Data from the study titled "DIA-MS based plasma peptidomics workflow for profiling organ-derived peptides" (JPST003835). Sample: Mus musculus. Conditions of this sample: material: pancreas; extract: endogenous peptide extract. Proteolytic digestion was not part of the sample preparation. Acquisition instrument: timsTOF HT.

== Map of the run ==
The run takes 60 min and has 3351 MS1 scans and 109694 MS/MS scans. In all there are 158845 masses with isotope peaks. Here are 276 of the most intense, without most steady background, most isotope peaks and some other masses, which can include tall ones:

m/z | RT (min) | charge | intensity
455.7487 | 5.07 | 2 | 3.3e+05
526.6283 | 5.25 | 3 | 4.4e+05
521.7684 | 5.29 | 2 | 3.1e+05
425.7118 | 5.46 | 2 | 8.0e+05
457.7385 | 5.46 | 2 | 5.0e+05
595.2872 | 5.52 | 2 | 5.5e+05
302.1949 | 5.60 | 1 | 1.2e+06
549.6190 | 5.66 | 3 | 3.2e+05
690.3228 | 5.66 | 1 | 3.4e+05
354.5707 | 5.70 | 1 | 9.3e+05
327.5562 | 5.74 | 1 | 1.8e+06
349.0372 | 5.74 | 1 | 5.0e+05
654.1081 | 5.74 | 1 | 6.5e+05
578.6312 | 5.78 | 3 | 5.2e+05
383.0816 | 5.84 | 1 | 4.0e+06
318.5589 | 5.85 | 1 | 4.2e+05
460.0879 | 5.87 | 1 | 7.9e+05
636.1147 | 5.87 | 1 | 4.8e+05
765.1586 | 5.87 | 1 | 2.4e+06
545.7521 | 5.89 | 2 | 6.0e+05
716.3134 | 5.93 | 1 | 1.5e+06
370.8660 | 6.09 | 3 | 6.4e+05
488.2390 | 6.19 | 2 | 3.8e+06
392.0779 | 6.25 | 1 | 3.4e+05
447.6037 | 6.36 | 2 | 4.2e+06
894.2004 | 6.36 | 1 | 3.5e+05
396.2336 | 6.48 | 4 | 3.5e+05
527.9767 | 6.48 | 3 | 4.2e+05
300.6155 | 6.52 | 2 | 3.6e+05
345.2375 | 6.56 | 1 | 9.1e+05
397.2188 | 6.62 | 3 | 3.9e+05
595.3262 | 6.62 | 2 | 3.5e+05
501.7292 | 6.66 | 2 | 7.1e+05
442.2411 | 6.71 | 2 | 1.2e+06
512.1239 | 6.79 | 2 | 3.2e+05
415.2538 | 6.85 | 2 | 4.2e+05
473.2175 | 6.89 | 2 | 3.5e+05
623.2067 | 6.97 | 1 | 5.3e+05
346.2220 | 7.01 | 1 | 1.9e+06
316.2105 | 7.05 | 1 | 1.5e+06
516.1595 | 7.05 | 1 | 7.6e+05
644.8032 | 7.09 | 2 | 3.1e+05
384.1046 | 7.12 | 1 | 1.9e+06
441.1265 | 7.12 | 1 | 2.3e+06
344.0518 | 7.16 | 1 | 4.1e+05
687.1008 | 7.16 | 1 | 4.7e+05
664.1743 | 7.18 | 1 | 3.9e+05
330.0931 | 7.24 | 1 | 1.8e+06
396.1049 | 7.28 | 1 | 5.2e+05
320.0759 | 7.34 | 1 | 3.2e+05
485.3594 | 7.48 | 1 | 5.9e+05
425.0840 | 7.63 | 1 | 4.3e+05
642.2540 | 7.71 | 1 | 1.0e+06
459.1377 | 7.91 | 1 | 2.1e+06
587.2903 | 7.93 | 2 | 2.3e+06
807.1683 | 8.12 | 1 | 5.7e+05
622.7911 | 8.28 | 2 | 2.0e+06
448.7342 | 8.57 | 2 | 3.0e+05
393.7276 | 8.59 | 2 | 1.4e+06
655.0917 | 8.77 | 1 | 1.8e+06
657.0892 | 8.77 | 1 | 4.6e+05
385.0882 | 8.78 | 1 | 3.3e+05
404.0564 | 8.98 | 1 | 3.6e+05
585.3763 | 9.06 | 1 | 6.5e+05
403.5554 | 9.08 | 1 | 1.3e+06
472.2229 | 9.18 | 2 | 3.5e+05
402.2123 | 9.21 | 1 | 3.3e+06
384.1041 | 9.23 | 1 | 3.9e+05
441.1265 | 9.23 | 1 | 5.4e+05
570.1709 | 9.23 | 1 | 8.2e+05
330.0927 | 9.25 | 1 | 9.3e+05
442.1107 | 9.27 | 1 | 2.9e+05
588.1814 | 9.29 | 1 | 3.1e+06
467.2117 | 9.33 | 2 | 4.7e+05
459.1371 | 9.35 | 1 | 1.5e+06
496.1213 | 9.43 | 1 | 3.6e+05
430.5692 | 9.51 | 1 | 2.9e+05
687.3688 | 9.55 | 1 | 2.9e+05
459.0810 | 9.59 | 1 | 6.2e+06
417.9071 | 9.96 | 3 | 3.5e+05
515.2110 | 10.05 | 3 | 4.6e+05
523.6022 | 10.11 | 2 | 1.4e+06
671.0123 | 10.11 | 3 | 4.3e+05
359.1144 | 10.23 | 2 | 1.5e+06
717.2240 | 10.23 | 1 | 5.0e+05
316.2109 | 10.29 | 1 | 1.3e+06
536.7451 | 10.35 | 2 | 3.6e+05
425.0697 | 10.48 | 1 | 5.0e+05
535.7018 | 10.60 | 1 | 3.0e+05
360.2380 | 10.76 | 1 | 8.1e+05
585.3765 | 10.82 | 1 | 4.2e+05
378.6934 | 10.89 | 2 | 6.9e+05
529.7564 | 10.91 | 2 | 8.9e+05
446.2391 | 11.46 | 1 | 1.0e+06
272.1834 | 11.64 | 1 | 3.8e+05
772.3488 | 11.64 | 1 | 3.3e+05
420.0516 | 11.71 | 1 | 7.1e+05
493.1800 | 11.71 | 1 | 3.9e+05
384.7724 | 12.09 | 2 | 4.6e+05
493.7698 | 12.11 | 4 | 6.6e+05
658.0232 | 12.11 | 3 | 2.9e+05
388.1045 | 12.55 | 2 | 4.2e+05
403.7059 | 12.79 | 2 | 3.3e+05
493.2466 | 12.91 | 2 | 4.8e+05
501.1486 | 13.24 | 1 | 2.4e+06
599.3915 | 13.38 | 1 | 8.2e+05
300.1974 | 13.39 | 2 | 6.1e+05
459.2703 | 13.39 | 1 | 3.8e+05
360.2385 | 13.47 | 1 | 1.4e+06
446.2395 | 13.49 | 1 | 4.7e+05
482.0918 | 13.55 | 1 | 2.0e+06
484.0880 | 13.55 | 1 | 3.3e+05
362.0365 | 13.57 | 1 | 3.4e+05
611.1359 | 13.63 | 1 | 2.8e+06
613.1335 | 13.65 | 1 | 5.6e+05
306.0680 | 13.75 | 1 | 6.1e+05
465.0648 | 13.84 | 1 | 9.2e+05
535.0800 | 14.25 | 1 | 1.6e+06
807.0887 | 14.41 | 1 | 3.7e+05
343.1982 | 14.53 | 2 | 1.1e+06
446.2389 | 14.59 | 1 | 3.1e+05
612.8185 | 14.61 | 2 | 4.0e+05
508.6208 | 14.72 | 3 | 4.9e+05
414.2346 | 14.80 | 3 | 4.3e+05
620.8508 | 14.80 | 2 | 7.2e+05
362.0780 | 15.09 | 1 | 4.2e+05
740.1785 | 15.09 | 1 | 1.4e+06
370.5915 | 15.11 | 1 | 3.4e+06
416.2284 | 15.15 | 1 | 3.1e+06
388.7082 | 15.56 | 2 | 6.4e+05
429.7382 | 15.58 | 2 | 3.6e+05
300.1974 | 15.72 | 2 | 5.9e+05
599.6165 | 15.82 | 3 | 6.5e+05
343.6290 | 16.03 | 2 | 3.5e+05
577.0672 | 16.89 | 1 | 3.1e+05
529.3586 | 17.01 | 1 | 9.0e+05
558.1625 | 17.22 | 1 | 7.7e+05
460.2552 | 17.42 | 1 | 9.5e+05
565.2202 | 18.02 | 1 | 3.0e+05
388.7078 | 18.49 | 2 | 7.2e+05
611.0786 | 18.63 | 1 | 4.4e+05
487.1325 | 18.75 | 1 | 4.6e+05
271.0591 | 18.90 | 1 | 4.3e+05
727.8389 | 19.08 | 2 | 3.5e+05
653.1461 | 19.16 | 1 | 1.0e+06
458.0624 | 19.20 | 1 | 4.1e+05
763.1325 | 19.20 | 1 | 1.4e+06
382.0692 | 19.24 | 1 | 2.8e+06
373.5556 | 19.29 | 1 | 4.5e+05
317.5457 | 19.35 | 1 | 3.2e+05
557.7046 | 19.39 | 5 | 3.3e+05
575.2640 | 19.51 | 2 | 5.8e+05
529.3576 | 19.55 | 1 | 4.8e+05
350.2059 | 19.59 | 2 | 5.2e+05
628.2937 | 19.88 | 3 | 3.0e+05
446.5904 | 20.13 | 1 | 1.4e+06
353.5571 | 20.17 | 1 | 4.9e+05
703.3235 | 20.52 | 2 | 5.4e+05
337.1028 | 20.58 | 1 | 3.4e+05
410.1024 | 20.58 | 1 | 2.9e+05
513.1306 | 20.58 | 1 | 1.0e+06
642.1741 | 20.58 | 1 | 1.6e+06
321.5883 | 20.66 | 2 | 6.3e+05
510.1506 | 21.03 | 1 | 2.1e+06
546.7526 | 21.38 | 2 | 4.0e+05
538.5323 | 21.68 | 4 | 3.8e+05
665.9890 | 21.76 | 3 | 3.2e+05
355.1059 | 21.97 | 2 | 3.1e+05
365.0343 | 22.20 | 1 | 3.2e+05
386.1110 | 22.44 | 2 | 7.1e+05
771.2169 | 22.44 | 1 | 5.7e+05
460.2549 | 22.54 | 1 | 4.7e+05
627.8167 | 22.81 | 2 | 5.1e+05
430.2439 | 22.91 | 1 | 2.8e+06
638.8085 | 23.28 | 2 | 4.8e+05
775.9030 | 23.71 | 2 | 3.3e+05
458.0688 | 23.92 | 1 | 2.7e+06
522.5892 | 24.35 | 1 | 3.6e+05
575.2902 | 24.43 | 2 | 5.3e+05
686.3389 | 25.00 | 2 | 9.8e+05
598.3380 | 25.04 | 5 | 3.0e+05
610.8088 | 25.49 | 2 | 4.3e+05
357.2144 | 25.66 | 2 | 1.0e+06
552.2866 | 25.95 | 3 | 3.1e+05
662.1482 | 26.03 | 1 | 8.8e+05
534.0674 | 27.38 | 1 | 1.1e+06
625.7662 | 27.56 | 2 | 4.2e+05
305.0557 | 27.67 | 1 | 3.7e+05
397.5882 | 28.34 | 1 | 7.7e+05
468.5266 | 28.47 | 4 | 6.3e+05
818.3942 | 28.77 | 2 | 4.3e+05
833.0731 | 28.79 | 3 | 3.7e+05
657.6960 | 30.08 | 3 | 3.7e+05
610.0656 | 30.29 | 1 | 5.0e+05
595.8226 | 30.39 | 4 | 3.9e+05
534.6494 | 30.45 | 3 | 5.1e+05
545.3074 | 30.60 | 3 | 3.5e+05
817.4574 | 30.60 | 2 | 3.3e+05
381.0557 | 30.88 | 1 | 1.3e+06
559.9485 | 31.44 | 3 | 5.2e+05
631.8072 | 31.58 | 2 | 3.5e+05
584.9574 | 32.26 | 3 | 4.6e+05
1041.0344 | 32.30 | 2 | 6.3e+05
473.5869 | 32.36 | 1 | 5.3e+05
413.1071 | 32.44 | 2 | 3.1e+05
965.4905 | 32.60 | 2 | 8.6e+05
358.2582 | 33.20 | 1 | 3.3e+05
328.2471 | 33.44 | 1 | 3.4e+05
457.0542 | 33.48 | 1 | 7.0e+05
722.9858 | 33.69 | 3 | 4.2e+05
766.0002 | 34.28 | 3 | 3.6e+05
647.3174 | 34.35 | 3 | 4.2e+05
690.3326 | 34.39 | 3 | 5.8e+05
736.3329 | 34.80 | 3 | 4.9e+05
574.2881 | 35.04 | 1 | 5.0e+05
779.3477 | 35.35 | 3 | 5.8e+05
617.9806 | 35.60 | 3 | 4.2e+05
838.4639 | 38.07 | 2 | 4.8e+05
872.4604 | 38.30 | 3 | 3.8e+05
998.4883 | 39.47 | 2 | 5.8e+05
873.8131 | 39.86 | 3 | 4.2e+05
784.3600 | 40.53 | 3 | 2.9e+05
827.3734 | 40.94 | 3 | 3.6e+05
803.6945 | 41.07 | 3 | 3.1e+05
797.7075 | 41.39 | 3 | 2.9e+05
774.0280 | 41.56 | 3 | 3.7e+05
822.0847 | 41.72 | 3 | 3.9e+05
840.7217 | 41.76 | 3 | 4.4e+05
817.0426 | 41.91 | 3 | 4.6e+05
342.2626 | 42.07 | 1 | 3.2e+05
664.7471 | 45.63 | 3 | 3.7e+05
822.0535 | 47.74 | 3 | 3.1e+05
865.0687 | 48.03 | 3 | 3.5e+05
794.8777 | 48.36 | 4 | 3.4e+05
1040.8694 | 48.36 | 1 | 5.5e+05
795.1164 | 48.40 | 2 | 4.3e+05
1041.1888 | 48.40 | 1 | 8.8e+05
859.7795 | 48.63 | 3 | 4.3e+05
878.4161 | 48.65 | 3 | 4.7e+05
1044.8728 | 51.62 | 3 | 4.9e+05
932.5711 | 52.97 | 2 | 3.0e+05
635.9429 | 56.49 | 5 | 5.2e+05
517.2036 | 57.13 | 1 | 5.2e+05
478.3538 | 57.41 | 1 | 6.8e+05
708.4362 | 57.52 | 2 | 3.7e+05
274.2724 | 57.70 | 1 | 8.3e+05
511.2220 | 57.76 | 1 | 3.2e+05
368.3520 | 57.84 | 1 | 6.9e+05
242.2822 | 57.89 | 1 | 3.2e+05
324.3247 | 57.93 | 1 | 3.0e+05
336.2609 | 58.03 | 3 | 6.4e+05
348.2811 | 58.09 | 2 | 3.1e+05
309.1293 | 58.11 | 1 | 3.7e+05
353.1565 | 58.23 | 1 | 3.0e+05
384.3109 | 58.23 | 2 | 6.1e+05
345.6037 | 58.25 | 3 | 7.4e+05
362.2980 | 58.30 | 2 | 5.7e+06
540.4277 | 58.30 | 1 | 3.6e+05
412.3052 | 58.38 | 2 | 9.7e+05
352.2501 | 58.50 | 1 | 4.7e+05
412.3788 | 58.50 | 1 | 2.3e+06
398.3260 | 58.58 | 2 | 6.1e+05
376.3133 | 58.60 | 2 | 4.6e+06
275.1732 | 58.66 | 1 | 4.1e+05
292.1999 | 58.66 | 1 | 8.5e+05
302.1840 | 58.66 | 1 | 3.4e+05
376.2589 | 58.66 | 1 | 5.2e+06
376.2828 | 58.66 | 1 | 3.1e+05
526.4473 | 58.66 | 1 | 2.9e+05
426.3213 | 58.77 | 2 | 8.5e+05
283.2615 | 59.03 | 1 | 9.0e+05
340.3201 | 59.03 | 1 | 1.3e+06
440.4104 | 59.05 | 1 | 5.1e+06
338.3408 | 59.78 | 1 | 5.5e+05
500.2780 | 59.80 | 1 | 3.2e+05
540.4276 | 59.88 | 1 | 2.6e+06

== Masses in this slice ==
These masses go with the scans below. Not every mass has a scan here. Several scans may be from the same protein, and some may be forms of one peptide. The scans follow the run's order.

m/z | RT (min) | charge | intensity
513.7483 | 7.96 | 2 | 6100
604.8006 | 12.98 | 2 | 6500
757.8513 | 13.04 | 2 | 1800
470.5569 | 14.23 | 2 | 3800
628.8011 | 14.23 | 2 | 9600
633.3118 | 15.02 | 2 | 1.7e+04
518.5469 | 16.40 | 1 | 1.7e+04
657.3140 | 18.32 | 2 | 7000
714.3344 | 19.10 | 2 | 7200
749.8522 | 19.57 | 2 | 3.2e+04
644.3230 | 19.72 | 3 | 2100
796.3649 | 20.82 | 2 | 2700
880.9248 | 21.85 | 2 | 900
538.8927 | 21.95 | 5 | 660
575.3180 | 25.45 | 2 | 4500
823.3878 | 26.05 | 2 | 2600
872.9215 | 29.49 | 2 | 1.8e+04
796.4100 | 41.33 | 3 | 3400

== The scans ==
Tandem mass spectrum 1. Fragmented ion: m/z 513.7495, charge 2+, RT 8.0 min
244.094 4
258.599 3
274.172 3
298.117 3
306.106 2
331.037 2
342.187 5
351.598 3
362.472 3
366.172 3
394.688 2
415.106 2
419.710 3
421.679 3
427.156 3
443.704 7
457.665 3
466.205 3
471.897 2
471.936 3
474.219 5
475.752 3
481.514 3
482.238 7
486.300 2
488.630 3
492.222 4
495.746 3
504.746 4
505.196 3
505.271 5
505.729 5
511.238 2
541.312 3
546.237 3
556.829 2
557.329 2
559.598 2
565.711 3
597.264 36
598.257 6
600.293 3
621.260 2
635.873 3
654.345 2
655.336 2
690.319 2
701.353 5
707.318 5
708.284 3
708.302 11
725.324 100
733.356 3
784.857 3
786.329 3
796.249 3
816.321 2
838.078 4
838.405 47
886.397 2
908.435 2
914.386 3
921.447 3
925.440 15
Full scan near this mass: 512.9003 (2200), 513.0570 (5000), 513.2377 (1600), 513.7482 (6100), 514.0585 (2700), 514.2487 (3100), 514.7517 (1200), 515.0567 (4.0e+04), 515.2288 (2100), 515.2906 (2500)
Sequence: TSIQDRYGS (99%)
Annotated peaks: 244.094: int QD | 419.710: y7++ | 482.238: y4 | 492.222: int DRYG | 504.746: precursor-H2O++ | 597.264: y5 | 701.353: b6 | 707.318: y6-H2O | 708.302: y6-NH3 | 725.324: y6 | 838.405: y7 | 921.447: b8 | 925.440: y8

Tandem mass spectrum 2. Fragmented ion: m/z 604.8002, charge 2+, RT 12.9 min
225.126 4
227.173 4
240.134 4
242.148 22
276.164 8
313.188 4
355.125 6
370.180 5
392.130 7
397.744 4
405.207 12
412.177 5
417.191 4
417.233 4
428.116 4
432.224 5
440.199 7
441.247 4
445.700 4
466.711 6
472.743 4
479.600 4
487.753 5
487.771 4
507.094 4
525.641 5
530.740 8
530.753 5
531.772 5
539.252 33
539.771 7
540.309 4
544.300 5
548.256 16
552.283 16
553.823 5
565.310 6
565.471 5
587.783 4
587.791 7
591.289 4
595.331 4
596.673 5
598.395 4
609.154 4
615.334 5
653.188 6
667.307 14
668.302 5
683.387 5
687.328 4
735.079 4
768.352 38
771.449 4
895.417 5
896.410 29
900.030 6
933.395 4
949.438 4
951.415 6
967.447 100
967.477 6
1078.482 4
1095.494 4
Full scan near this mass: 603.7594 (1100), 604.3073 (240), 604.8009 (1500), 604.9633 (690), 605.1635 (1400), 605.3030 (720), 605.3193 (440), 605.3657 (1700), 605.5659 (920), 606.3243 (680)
Sequence: IQAQTDFETR (99%)
Annotated peaks: 225.126: b2-NH3 | 242.148: b2 | 276.164: y2 | 313.188: b3 | 405.207: y3 | 440.199: y7-NH3++ | 441.247: b4 | 539.252: y9-H2O++ | 548.256: y9++ | 552.283: y4 | 667.307: y5 | 768.352: y6 | 896.410: y7 | 949.438: y8-H2O | 967.447: y8 | 1078.482: y9-NH3 | 1095.494: y9

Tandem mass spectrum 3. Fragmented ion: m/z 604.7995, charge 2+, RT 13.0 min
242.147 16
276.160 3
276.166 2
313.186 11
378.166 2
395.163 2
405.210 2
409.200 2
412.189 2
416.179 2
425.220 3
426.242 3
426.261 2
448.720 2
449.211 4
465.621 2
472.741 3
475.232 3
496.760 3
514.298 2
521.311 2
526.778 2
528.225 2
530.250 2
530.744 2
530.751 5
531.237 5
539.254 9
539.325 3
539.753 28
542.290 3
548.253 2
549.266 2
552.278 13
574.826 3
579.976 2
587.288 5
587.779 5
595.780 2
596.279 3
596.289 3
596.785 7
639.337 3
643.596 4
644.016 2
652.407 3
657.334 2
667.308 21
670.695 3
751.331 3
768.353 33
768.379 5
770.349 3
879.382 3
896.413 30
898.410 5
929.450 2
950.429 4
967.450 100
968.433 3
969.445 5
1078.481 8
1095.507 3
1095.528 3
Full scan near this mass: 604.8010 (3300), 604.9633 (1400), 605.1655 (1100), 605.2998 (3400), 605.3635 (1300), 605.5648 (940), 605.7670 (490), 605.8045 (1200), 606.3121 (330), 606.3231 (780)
The same precursor as scan 2 and at about the same time. Shared peaks include scan 2's y3, y4, y5, y6, y7, y8, y9 and y9++.
Sequence: IQAQTDFETR (99%)
Annotated peaks: 242.147: b2 | 276.166: y2 | 313.186: b3 | 378.166: int FET | 405.210: y3 | 416.179: int AQTD | 514.298: a5 | 539.254: y9-H2O++ | 539.753: y9-NH3++ | 542.290: b5 | 548.253: y9++ | 552.278: y4 | 596.289: precursor-NH3++ | 667.308: y5 | 751.331: y6-NH3 | 768.353: y6 | 879.382: y7-NH3 | 896.413: y7 | 950.429: y8-NH3 | 967.450: y8 | 1078.481: y9-NH3 | 1095.507: y9

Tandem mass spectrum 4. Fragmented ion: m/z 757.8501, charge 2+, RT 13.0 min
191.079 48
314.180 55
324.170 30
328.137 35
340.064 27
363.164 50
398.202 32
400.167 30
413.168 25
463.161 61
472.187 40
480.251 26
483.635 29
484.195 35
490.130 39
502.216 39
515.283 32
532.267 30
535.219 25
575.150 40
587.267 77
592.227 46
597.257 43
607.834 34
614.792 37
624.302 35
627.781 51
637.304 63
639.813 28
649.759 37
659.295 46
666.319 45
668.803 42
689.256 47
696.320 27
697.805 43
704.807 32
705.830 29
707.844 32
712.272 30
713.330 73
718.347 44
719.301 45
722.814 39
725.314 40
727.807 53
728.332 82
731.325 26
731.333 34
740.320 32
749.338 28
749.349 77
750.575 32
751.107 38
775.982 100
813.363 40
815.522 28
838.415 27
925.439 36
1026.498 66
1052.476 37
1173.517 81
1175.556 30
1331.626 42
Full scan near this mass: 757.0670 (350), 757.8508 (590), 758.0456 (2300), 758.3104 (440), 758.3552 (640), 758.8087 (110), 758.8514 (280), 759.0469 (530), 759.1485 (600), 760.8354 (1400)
Relative to scan 1, this peptide measures about 488.20 Da heavier. Recurring here: scan 1's y5, y6, y7 and y8.
Sequence: ANGVM[Oxidation]TSIQDRYGS (90%)
Annotated peaks: 324.170: b4-H2O | 472.187: b5-NH3 | 587.267: y10++ | 597.257: y5 | 627.781: y11-H2O++ | 696.320: b13-H2O++ | 713.330: y13-H2O++ | 725.314: y6 | 749.338: precursor-NH3++ | 838.415: y7 | 925.439: y8 | 1026.498: y9 | 1173.517: y10

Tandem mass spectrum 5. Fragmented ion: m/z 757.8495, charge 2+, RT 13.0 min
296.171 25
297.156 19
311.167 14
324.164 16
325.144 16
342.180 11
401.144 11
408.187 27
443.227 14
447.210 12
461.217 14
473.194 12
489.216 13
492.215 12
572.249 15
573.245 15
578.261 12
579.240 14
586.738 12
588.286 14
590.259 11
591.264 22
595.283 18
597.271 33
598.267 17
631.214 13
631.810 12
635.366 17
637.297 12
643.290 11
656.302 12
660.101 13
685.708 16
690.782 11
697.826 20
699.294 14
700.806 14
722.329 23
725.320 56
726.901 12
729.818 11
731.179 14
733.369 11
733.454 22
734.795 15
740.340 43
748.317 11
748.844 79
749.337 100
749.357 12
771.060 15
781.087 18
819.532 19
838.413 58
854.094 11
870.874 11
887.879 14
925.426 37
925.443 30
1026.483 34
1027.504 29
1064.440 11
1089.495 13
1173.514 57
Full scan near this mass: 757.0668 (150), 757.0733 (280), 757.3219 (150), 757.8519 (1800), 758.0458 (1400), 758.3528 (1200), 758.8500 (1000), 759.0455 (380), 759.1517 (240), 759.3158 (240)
The same precursor as scan 4 and at about the same time. Recurring here: scan 4's y5, y6, y7, y8, y9 and y10.
Sequence: ANGVM[Oxidation]TSIQDRYGS (99%)
Annotated peaks: 324.164: b4-H2O | 325.144: b4-NH3 | 342.180: b4 | 461.217: a5 | 489.216: b5 | 572.249: b6-H2O | 573.245: b6-NH3 | 578.261: y10-H2O++ | 590.259: b6 | 595.283: b11++ | 597.271: y5 | 656.302: y12-H2O++ | 722.329: y13++ | 725.320: y6 | 748.844: precursor-H2O++ | 749.337: precursor-NH3++ | 838.413: y7 | 925.443: y8 | 1026.483: y9 | 1173.514: y10

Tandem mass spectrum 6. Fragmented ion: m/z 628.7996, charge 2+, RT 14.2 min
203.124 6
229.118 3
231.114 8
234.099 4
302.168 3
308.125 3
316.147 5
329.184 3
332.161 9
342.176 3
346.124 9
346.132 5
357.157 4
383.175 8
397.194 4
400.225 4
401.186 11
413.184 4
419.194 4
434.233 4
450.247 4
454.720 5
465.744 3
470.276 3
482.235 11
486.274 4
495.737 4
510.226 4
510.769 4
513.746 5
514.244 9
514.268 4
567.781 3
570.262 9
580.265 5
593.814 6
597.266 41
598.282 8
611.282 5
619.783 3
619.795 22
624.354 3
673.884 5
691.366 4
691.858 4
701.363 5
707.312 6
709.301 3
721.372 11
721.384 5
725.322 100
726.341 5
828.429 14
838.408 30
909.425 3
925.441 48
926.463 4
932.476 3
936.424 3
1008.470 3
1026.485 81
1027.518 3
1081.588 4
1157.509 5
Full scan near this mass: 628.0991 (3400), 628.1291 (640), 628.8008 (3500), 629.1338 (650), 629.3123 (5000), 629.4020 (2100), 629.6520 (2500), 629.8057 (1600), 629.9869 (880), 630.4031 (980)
Relative to scan 1, the neutral mass is about 230.10 Da heavier. The peaks in common include that scan's y4, y5, y6, y7 and y8.
Sequence: VMTSIQDRYGS (99%)
Annotated peaks: 203.124: a2 | 231.114: b2 | 308.125: y3-H2O | 329.184: int SIQ | 332.161: b3 | 401.186: b4-H2O | 419.194: b4 | 482.235: y4 | 513.746: y9++ | 514.268: b5-H2O | 570.262: y10-H2O++ | 597.266: y5 | 619.795: precursor-H2O++ | 707.312: y6-H2O | 725.322: y6 | 838.408: y7 | 925.441: y8 | 1008.470: y9-H2O | 1026.485: y9 | 1157.509: y10

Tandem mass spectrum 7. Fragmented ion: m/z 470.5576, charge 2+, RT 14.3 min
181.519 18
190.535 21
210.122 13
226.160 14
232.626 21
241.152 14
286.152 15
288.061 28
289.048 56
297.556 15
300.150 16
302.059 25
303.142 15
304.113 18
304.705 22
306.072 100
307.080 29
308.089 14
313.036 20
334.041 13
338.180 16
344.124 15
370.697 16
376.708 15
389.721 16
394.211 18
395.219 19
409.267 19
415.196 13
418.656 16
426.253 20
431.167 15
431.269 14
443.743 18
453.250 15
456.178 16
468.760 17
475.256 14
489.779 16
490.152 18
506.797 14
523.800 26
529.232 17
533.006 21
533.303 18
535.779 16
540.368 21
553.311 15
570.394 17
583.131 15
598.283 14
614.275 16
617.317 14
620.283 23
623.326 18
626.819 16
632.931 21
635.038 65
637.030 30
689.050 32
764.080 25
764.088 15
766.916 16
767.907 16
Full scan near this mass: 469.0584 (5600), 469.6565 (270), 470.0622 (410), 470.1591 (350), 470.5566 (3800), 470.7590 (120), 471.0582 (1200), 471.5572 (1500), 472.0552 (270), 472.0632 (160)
Sequence: no reliable match

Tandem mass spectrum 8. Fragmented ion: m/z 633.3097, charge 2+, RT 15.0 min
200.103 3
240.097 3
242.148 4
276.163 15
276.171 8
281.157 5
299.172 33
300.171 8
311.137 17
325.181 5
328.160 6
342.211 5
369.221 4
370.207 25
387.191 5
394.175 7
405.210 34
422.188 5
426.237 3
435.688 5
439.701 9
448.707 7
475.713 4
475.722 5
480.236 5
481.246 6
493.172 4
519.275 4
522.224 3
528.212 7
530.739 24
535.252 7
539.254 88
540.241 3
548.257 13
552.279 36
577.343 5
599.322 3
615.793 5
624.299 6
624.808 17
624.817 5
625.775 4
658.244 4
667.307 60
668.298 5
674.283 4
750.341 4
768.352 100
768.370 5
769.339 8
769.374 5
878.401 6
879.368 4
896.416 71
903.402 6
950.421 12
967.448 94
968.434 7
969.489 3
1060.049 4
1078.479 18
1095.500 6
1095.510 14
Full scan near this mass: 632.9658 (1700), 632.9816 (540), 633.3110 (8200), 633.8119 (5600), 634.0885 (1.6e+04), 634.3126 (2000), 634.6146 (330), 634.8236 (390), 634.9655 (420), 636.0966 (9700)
Relative to scan 2, the neutral mass is about 57.02 Da heavier. Shared peaks include scan 2's y3, y4, y5, y6, y7, y8, y9 and y9++. Moved by the same mass: that scan's b2 to 299.172 (b3 here), b3 to 370.207 (b4 here).
Sequence: GIQAQTDFETR (99%)
Annotated peaks: 200.103: int QA | 242.148: int IQ | 276.163: y2 | 299.172: b3 | 328.160: int QAQ | 370.207: b4 | 405.210: y3 | 439.701: y7-H2O++ | 448.707: y7++ | 475.713: y8-NH3++ | 481.246: b5-NH3 | 535.252: y4-NH3 | 539.254: y9-H2O++ | 548.257: y9++ | 552.279: y4 | 599.322: b6 | 624.299: precursor-H2O++ | 667.307: y5 | 750.341: y6-H2O | 768.352: y6 | 878.401: y7-H2O | 896.416: y7 | 950.421: y8-NH3 | 967.448: y8 | 1078.479: y9-NH3 | 1095.510: y9

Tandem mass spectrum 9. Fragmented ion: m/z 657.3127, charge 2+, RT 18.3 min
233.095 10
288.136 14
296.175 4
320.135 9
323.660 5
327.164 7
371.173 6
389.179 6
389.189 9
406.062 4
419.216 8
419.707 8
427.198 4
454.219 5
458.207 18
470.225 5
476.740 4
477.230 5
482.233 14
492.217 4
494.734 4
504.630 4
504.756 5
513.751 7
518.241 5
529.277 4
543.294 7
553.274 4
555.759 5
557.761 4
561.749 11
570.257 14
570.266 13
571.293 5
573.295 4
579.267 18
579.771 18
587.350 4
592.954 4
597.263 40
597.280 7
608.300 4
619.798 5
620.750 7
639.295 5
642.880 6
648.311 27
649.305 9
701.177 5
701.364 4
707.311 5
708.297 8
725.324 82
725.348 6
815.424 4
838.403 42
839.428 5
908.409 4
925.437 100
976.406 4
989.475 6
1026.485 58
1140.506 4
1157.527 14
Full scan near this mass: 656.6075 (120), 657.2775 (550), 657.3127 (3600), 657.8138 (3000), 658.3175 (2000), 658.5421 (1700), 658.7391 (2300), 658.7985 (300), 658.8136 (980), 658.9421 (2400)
Against scan 6, this peptide measures about 57.03 Da heavier. The peaks in common include scan 6's y4, y5, y6, y7, y8, y9, y9++ and y10. Shifted by that mass: that scan's b2 to 288.136 (b3 here), b3 to 389.189 (b4 here).
Sequence: GVMTSIQDRYGS (99%)
Annotated peaks: 233.095: int MT | 288.136: b3 | 371.173: b4-H2O | 389.189: b4 | 419.707: y7++ | 454.219: y8-H2O++ | 458.207: b5-H2O | 482.233: y4 | 492.217: int DRYG | 513.751: y9++ | 570.257: y10-H2O++ | 571.293: b6-H2O | 579.267: y10++ | 579.771: y10++ M+1 | 597.263: y5 | 619.798: y11-H2O++ | 648.311: precursor-H2O++ | 707.311: y6-H2O | 708.297: y6-NH3 | 725.324: y6 | 838.403: y7 | 908.409: y8-NH3 | 925.437: y8 | 1026.485: y9 | 1140.506: y10-NH3 | 1157.527: y10

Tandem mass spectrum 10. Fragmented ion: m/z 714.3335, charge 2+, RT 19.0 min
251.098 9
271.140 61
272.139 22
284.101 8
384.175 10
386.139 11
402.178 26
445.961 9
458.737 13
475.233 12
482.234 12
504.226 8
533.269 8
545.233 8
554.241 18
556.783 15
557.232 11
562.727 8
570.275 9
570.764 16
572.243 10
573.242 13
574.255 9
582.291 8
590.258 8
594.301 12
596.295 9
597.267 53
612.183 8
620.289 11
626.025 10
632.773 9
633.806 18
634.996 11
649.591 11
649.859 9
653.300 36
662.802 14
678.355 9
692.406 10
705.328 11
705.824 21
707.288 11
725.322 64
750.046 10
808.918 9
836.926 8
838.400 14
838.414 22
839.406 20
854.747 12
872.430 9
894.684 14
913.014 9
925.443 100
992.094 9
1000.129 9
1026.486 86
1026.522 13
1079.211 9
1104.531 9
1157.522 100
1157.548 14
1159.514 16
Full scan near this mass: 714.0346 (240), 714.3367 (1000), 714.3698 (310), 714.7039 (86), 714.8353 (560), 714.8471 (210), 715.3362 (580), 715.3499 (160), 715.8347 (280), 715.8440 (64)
Relative to scan 9, the neutral mass is about 114.04 Da heavier. Shared peaks include scan 9's y4, y5, y6, y7, y8, y9 and y10. Moved by the same mass: that scan's b3 to 402.178 (b4 here).
Sequence: NGVMTSIQDRYGS (99%)
Annotated peaks: 271.140: b3 | 384.175: b4-H2O | 402.178: b4 | 482.234: y4 | 572.243: b6-H2O | 590.258: b6 | 597.267: y5 | 620.289: y11-NH3++ | 653.300: b12-NH3++ | 705.328: precursor-H2O++ | 705.824: precursor-NH3++ | 725.322: y6 | 838.400: y7 | 925.443: y8 | 1026.486: y9 | 1157.522: y10

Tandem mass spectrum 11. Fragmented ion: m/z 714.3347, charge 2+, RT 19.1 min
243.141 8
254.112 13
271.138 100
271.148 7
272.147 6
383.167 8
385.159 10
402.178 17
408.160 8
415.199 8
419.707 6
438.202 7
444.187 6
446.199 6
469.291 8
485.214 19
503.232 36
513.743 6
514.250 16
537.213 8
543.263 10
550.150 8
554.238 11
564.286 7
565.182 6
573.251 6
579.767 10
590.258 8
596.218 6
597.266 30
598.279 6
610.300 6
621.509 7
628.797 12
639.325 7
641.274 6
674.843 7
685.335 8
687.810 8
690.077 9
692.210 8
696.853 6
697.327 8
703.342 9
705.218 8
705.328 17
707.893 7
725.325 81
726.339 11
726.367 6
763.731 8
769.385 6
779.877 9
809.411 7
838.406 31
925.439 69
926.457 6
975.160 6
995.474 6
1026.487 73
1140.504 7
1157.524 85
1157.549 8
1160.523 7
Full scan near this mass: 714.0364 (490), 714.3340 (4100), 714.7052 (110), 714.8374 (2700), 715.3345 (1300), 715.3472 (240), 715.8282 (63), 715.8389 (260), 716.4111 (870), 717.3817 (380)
Same precursor as scan 10 and at about the same time. Recurring here: scan 10's b4, b6, y5, y6, y7, y8, y9 and y10.
Sequence: NGVMTSIQDRYGS (99%)
Annotated peaks: 243.141: a3 | 254.112: b3-NH3 | 271.138: b3 | 385.159: b4-NH3 | 402.178: b4 | 419.707: y7++ | 485.214: b5-H2O | 503.232: b5 | 513.743: y9++ | 543.263: b10-NH3++ | 590.258: b6 | 597.266: y5 | 628.797: y11++ | 685.335: b7-H2O | 703.342: b7 | 705.328: precursor-H2O++ | 725.325: y6 | 838.406: y7 | 925.439: y8 | 1026.487: y9 | 1140.504: y10-NH3 | 1157.524: y10

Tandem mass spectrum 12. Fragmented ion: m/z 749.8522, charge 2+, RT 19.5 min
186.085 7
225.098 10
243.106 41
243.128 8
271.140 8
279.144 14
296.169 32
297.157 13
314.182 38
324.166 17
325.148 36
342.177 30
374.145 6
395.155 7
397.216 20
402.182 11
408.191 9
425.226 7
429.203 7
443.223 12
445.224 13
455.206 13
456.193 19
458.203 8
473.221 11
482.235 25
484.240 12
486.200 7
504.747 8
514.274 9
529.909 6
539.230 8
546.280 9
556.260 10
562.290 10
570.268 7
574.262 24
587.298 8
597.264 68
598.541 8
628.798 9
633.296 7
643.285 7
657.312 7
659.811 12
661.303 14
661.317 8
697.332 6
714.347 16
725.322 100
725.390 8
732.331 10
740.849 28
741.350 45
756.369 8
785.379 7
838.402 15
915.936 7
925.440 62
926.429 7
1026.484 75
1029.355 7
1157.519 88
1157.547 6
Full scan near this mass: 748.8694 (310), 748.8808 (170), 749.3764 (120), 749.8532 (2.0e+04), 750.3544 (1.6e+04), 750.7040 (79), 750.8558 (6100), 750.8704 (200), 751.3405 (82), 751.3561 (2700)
Relative to scan 5, the neutral mass is about 15.99 Da lighter. Shared peaks include scan 5's b4, y5, y6, y7, y8 and y9. Moved by the same mass, divided by the ion's charge: that scan's b5 to 473.221, b6 to 574.262, b11++ to 587.298, y10 to 1157.519, y13++ to 714.347.
Sequence: ANGVMTSIQDRYGS (99%)
Annotated peaks: 186.085: b2 | 225.098: b3-H2O | 243.106: b3 | 271.140: int NGV | 314.182: a4 | 324.166: b4-H2O | 325.148: b4-NH3 | 342.177: b4 | 402.182: int NGVM | 445.224: a5 | 455.206: b5-H2O | 456.193: b5-NH3 | 473.221: b5 | 482.235: y4 | 504.747: y9-H2O++ | 556.260: b6-H2O | 570.268: y10-H2O++ | 574.262: b6 | 587.298: b11++ | 597.264: y5 | 628.798: y11++ | 643.285: b7-H2O | 657.312: y12++ | 659.811: b12-H2O++ | 661.303: b7 | 697.332: b13++ | 714.347: y13++ | 725.322: y6 | 740.849: precursor-H2O++ | 741.350: precursor-NH3++ | 756.369: b8-H2O | 838.402: y7 | 925.440: y8 | 1026.484: y9 | 1157.519: y10

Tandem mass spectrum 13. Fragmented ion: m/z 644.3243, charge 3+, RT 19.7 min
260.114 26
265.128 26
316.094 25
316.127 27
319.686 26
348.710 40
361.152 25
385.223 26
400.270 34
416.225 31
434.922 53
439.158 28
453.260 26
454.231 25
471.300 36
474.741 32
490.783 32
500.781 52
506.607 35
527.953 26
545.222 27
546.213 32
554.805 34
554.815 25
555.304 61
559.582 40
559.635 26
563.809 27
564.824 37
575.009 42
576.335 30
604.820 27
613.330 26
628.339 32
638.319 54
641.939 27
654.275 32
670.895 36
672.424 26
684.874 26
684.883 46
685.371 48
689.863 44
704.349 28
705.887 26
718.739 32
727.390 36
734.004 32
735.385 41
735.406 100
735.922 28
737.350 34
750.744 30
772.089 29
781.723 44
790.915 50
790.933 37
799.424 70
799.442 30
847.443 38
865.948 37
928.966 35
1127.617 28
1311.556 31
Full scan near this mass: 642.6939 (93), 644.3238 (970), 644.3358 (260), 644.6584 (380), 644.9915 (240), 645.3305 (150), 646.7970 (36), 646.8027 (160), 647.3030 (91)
Sequence: SDMQTIEQESPTLAKPR (90%)
Annotated peaks: 316.094: b3-H2O | 361.152: int MQT | 400.270: y3 | 471.300: y4 | 490.783: y9-H2O++ | 554.805: y10-H2O++ | 555.304: y10-NH3++ | 563.809: y10++ | 628.339: y11++ | 638.319: precursor-H2O+++ | 684.874: y12++ | 735.406: y13++ | 790.915: y14-NH3++ | 799.424: y14++

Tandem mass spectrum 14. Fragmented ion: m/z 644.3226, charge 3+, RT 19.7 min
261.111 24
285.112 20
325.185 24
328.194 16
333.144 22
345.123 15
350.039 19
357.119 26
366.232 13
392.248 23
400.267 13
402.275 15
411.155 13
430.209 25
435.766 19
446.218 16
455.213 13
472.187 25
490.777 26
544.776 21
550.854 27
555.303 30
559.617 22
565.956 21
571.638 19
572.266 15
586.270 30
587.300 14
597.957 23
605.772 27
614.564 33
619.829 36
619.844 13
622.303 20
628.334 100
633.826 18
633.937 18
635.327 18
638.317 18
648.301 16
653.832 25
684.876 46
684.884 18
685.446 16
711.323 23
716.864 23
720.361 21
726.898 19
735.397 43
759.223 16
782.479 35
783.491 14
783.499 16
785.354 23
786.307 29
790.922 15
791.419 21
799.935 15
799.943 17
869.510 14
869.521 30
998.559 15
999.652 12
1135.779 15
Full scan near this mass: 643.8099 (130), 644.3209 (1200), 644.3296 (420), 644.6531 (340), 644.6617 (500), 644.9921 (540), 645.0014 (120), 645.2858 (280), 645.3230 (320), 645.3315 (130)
Same precursor as scan 13 and at about the same time. The peaks in common include scan 13's y3, y11++, y12++ and y13++.
Sequence: SDMQTIEQESPTLAKPR (99%)
Annotated peaks: 400.267: y3 | 490.777: y9-H2O++ | 555.303: y10-NH3++ | 619.829: y11-NH3++ | 628.334: y11++ | 638.317: precursor-H2O+++ | 684.876: y12++ | 685.446: y6 | 726.898: y13-NH3++ | 735.397: y13++ | 782.479: y7 | 790.922: y14-NH3++ | 791.419: y14-NH3++ M+1 | 869.521: y8 | 998.559: y9

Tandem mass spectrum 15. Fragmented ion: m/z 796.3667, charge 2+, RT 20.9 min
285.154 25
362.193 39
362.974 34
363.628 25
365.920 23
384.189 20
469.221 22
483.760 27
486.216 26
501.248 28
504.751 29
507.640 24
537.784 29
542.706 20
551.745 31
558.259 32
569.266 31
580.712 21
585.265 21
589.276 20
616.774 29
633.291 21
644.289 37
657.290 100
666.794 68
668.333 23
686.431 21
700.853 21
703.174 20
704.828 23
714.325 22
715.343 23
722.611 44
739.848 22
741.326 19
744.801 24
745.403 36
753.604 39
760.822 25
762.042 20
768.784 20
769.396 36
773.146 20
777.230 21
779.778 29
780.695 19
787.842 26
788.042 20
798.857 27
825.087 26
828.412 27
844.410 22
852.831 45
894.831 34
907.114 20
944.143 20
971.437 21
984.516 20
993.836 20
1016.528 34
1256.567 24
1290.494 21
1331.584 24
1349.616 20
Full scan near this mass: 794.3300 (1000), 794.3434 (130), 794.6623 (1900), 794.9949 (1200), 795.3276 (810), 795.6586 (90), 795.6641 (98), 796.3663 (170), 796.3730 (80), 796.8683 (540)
Sequence: SGISHSVTSDMQTIE (70%)
Annotated peaks: 362.193: y3 | 486.216: b10++ | 551.745: b11++ | 569.266: b6 | 657.290: b13-H2O++ | 668.333: b7 | 714.325: b14-NH3++ | 715.343: y13-H2O++ | 769.396: b8 | 787.842: precursor-NH3++ | 971.437: b10 | 1331.584: b13

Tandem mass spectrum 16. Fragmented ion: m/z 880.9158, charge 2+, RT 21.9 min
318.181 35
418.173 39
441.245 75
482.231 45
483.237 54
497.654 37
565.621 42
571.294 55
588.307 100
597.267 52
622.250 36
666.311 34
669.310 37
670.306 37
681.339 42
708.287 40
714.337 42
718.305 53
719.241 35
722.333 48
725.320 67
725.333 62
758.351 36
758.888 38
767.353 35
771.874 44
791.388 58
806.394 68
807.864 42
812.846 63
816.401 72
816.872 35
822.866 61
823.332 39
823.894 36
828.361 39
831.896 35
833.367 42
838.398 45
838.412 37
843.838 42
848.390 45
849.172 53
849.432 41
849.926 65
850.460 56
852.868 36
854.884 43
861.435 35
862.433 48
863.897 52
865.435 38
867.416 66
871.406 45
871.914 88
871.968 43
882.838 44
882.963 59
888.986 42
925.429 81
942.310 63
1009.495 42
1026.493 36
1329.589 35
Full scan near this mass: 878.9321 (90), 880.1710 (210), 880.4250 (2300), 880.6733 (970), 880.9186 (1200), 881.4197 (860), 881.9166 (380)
Compared with scan 4, this peptide measures about 246.13 Da heavier. Recurring here: scan 4's y5, y6, y7, y8 and y9.
Sequence: VFANGVM[Oxidation]TSIQDRYGS (99%)
Annotated peaks: 318.181: b3 | 418.173: int NGVM[Oxidation] | 482.231: y4 | 571.294: b6-NH3 | 588.307: b6 | 597.267: y5 | 708.287: y6-NH3 | 722.333: y13++ | 725.320: y6 | 822.866: y15-NH3++ | 838.412: y7 | 871.914: precursor-H2O++ | 925.429: y8 | 1026.493: y9 | 1329.589: y12

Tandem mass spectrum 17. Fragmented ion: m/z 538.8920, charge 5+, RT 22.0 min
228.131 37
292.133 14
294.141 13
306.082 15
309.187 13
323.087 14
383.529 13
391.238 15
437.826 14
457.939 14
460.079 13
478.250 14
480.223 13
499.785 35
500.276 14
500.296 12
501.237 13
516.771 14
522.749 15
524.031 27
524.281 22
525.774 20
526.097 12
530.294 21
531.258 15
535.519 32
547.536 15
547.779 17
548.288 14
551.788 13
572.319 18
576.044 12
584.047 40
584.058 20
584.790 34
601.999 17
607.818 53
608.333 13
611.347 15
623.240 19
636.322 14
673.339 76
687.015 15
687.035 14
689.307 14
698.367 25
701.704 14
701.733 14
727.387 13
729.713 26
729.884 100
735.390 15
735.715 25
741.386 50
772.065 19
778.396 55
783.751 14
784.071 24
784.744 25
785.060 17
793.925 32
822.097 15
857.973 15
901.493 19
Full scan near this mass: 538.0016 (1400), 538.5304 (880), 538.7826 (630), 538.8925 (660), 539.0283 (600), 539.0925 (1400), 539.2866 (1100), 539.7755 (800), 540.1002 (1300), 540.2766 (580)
Sequence: LNLQEYQSKKLMSEHGVRVQRF (99%)
Annotated peaks: 228.131: b2 | 499.785: y8++ | 572.319: y14+++ | 607.818: y10++ | 673.339: y11++ | 698.367: y17+++ | 729.884: y12++ | 741.386: y18+++ | 784.071: y19+++ | 793.925: y13++ | 857.973: y14++ | 901.493: y15++

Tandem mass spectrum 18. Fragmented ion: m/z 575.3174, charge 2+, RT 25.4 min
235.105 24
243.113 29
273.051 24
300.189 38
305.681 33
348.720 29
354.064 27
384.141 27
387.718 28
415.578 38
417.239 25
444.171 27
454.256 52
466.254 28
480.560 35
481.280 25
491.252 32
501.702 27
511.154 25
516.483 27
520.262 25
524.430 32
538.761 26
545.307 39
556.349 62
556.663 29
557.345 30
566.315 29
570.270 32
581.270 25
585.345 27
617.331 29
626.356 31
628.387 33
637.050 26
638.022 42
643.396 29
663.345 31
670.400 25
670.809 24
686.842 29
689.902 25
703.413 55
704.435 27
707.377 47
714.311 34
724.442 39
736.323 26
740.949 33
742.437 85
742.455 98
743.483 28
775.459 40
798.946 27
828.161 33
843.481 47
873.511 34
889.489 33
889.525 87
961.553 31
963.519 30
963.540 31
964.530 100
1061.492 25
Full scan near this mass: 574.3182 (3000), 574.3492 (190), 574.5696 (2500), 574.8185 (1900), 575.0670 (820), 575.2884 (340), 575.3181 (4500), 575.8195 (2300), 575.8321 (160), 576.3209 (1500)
Sequence: SVAGKLSVFANG (90%)
Annotated peaks: 556.349: b6 | 566.315: precursor-H2O++ | 626.356: b7-NH3 | 707.377: y7 | 724.442: b8-H2O | 742.455: b8 | 889.525: b9 | 963.519: y10

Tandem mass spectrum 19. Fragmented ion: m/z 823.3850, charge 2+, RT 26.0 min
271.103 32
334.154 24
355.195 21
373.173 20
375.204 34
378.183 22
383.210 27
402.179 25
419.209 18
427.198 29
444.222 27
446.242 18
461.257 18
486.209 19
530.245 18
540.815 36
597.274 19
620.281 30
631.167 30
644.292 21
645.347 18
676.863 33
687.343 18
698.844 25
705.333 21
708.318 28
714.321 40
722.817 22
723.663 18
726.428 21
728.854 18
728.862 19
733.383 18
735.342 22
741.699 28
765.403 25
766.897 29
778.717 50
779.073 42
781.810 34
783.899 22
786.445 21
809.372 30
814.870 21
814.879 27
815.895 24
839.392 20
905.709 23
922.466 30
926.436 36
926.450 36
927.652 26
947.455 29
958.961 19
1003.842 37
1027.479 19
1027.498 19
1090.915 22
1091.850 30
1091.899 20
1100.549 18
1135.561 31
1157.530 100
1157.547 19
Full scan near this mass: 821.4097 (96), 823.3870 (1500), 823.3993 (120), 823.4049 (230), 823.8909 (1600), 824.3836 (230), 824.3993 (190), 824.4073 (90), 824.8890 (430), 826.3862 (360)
Against scan 12, the neutral mass is about 147.07 Da heavier. The peaks in common include that scan's y5 and y10. Moved by the same mass: that scan's b5 to 620.281 (b6 here).
Sequence: FANGVMTSIQDRYGS (90%)
Annotated peaks: 597.274: y5 | 620.281: b6 | 705.333: y13-H2O++ | 714.321: y13++ | 814.870: precursor-NH3++ | 1157.530: y10

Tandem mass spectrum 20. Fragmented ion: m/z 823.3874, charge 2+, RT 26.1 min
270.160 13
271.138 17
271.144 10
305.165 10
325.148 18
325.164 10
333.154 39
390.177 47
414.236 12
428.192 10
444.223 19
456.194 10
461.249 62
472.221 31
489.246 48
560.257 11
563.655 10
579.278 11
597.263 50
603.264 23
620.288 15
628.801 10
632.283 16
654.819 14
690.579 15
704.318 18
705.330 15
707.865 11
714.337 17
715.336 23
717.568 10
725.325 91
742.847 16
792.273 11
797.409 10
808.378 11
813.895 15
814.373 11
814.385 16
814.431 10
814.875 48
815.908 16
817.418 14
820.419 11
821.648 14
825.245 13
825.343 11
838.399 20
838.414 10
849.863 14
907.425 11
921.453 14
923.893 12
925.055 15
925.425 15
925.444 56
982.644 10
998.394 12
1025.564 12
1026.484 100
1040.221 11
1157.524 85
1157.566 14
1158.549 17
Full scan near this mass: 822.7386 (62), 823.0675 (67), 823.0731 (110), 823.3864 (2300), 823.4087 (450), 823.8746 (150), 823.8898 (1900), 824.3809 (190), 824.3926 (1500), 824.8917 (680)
Same precursor as scan 19 and at about the same time. Recurring here: that scan's b6, y5, y10 and y13++.
Sequence: FANGVMTSIQDRYGS (99%)
Annotated peaks: 271.138: int NGV | 305.165: a3 | 333.154: b3 | 390.177: b4 | 461.249: a5 | 472.221: b5-NH3 | 489.246: b5 | 579.278: y10++ | 597.263: y5 | 603.264: b6-NH3 | 620.288: b6 | 628.801: y11++ | 704.318: b7-NH3 | 705.330: y13-H2O++ | 714.337: y13++ | 725.325: y6 | 808.378: b8 | 814.385: precursor-H2O++ | 814.875: precursor-NH3++ | 838.399: y7 | 907.425: y8-H2O | 921.453: b9 | 925.444: y8 | 1026.484: y9 | 1157.524: y10

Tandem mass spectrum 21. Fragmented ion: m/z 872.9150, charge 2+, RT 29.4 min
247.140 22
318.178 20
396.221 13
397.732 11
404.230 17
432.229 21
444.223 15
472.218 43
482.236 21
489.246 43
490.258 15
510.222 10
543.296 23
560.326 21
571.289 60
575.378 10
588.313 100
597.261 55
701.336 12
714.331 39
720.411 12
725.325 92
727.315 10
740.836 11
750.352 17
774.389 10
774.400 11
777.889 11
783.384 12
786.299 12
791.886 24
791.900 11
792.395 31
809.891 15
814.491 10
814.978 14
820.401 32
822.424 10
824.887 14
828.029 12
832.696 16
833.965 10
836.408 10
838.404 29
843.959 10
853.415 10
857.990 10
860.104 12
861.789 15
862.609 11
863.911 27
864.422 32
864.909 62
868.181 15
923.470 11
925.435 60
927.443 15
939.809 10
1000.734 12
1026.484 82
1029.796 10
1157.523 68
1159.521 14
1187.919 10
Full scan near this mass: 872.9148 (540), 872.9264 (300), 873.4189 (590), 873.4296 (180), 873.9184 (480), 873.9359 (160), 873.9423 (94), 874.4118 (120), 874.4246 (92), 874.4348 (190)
Compared with scan 16, this peptide measures about 16.00 Da lighter. The peaks in common include that scan's b3, b6, y4, y5, y6, y7, y8 and y9. Moved by the same mass, divided by the ion's charge: that scan's y13++ to 714.331.
Sequence: VFANGVMTSIQDRYGS (90%)
Annotated peaks: 318.178: b3 | 472.218: b5-NH3 | 482.236: y4 | 489.246: b5 | 571.289: b6-NH3 | 588.313: b6 | 597.261: y5 | 701.336: b7-H2O | 714.331: y13++ | 725.325: y6 | 791.886: b14++ | 820.401: b8 | 838.404: y7 | 863.911: precursor-H2O++ | 925.435: y8 | 1026.484: y9 | 1157.523: y10

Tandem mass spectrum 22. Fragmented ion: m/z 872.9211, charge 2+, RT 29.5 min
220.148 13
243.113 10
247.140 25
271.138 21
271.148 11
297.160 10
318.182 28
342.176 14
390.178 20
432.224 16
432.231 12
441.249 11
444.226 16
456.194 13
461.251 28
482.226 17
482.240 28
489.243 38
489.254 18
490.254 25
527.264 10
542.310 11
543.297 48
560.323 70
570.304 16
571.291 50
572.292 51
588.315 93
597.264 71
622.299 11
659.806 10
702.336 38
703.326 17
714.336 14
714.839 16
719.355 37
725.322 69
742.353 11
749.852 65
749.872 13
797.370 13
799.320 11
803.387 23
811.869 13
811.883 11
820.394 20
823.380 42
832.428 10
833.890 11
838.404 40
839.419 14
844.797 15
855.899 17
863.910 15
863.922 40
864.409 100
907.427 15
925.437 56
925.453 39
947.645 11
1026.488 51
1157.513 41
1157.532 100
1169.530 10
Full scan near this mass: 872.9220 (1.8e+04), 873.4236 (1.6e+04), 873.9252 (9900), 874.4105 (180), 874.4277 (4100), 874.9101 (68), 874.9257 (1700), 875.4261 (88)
The same precursor as scan 21 and at about the same time. Shared peaks include that scan's y4, y5, y6, y7, y8, y9, y10 and y13++.
Sequence: VFANGVMTSIQDRYGS (99%)
Annotated peaks: 247.140: b2 | 271.138: int NGV | 318.182: b3 | 342.176: int ANGV | 390.178: int FANG | 432.224: b4 | 461.251: a5 | 482.240: y4 | 489.243: b5 | 560.323: a6 | 570.304: b6-H2O | 571.291: b6-NH3 | 588.315: b6 | 597.264: y5 | 702.336: b7-NH3 | 714.336: y13++ | 714.839: y13++ M+1 | 719.355: b7 | 725.322: y6 | 749.852: y14++ | 803.387: b8-NH3 | 811.883: b15-NH3++ | 820.394: b8 | 823.380: y15++ | 838.404: y7 | 863.910: precursor-H2O++ | 864.409: precursor-NH3++ | 907.427: b9 | 925.437: y8 | 1026.488: y9 | 1157.532: y10

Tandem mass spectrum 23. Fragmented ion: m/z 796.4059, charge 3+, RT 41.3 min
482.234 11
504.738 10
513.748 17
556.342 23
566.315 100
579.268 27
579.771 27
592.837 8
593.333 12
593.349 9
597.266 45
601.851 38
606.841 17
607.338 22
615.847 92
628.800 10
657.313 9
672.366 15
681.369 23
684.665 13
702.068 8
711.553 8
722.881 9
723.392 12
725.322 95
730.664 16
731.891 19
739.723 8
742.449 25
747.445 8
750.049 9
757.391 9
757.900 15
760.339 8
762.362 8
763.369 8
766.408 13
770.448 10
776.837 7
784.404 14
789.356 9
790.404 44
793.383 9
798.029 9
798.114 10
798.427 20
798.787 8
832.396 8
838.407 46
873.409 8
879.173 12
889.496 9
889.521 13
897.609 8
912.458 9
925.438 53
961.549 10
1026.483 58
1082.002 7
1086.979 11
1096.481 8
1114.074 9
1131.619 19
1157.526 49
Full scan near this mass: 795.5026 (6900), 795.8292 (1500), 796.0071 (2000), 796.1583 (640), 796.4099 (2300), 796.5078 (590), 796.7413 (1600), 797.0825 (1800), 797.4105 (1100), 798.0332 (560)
Against scan 22, this peptide measures about 642.37 Da heavier. Recurring here: that scan's y4, y5, y6, y7, y8, y9 and y10. Shifted by that mass: that scan's b2 to 889.521 (b9 here), b5 to 1131.619 (b12 here).
Sequence: SVAGKLSVFANGVMTSIQDRYGS (99%)
Annotated peaks: 482.234: y4 | 504.738: y9-H2O++ | 513.748: y9++ | 556.342: b6 | 566.315: b12++ | 579.268: y10++ | 579.771: y10++ M+1 | 597.266: y5 | 606.841: b13-H2O++ | 607.338: b13-NH3++ | 615.847: b13++ | 628.800: y11++ | 657.313: y12++ | 672.366: b14-H2O++ | 681.369: b14++ | 722.881: b15-H2O++ | 725.322: y6 | 731.891: b15++ | 742.449: b8 | 766.408: b16-H2O++ | 790.404: precursor-H2O+++ | 838.407: y7 | 889.521: b9 | 925.438: y8 | 1026.483: y9 | 1131.619: b12 | 1157.526: y10

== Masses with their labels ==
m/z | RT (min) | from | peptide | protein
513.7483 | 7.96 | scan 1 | TSIQDRYGS | Arfgap3
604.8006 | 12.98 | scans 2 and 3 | IQAQTDFETR | Arfgap3
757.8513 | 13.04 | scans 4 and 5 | ANGVM[Oxidation]TSIQDRYGS | Arfgap3
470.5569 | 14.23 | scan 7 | unassigned | -
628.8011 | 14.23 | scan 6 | VMTSIQDRYGS | Arfgap3
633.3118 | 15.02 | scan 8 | GIQAQTDFETR | Arfgap3
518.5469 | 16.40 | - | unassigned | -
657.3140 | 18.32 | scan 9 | GVMTSIQDRYGS | Arfgap3
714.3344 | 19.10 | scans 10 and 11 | NGVMTSIQDRYGS | Arfgap3
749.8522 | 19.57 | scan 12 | ANGVMTSIQDRYGS | Arfgap3
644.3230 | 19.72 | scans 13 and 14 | SDMQTIEQESPTLAKPR | Arfgap3
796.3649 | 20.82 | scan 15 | SGISHSVTSDMQTIE (uncertain) | Arfgap3, if the peptide is right
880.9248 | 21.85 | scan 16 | VFANGVM[Oxidation]TSIQDRYGS | Arfgap3
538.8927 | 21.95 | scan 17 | LNLQEYQSKKLMSEHGVRVQRF | Suclg2
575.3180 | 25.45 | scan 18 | SVAGKLSVFANG | Arfgap3
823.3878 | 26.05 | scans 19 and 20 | FANGVMTSIQDRYGS | Arfgap3
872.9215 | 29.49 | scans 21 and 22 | VFANGVMTSIQDRYGS | Arfgap3
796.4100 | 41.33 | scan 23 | SVAGKLSVFANGVMTSIQDRYGS | Arfgap3

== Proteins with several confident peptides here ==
- Scans 1, 2, 3, 4, 5, 6, 8, 9, 10, 11, 12, 13, 14, 16, 18, 19, 20, 21, 22 and 23: 12 peptides of ADP-ribosylation factor GTPase-activating protein 3 (Arfgap3, Q9D8S3). These scans cover residues 322-338, 441-451 and 501-523 of its 523 residues. Scan 15 may belong here too.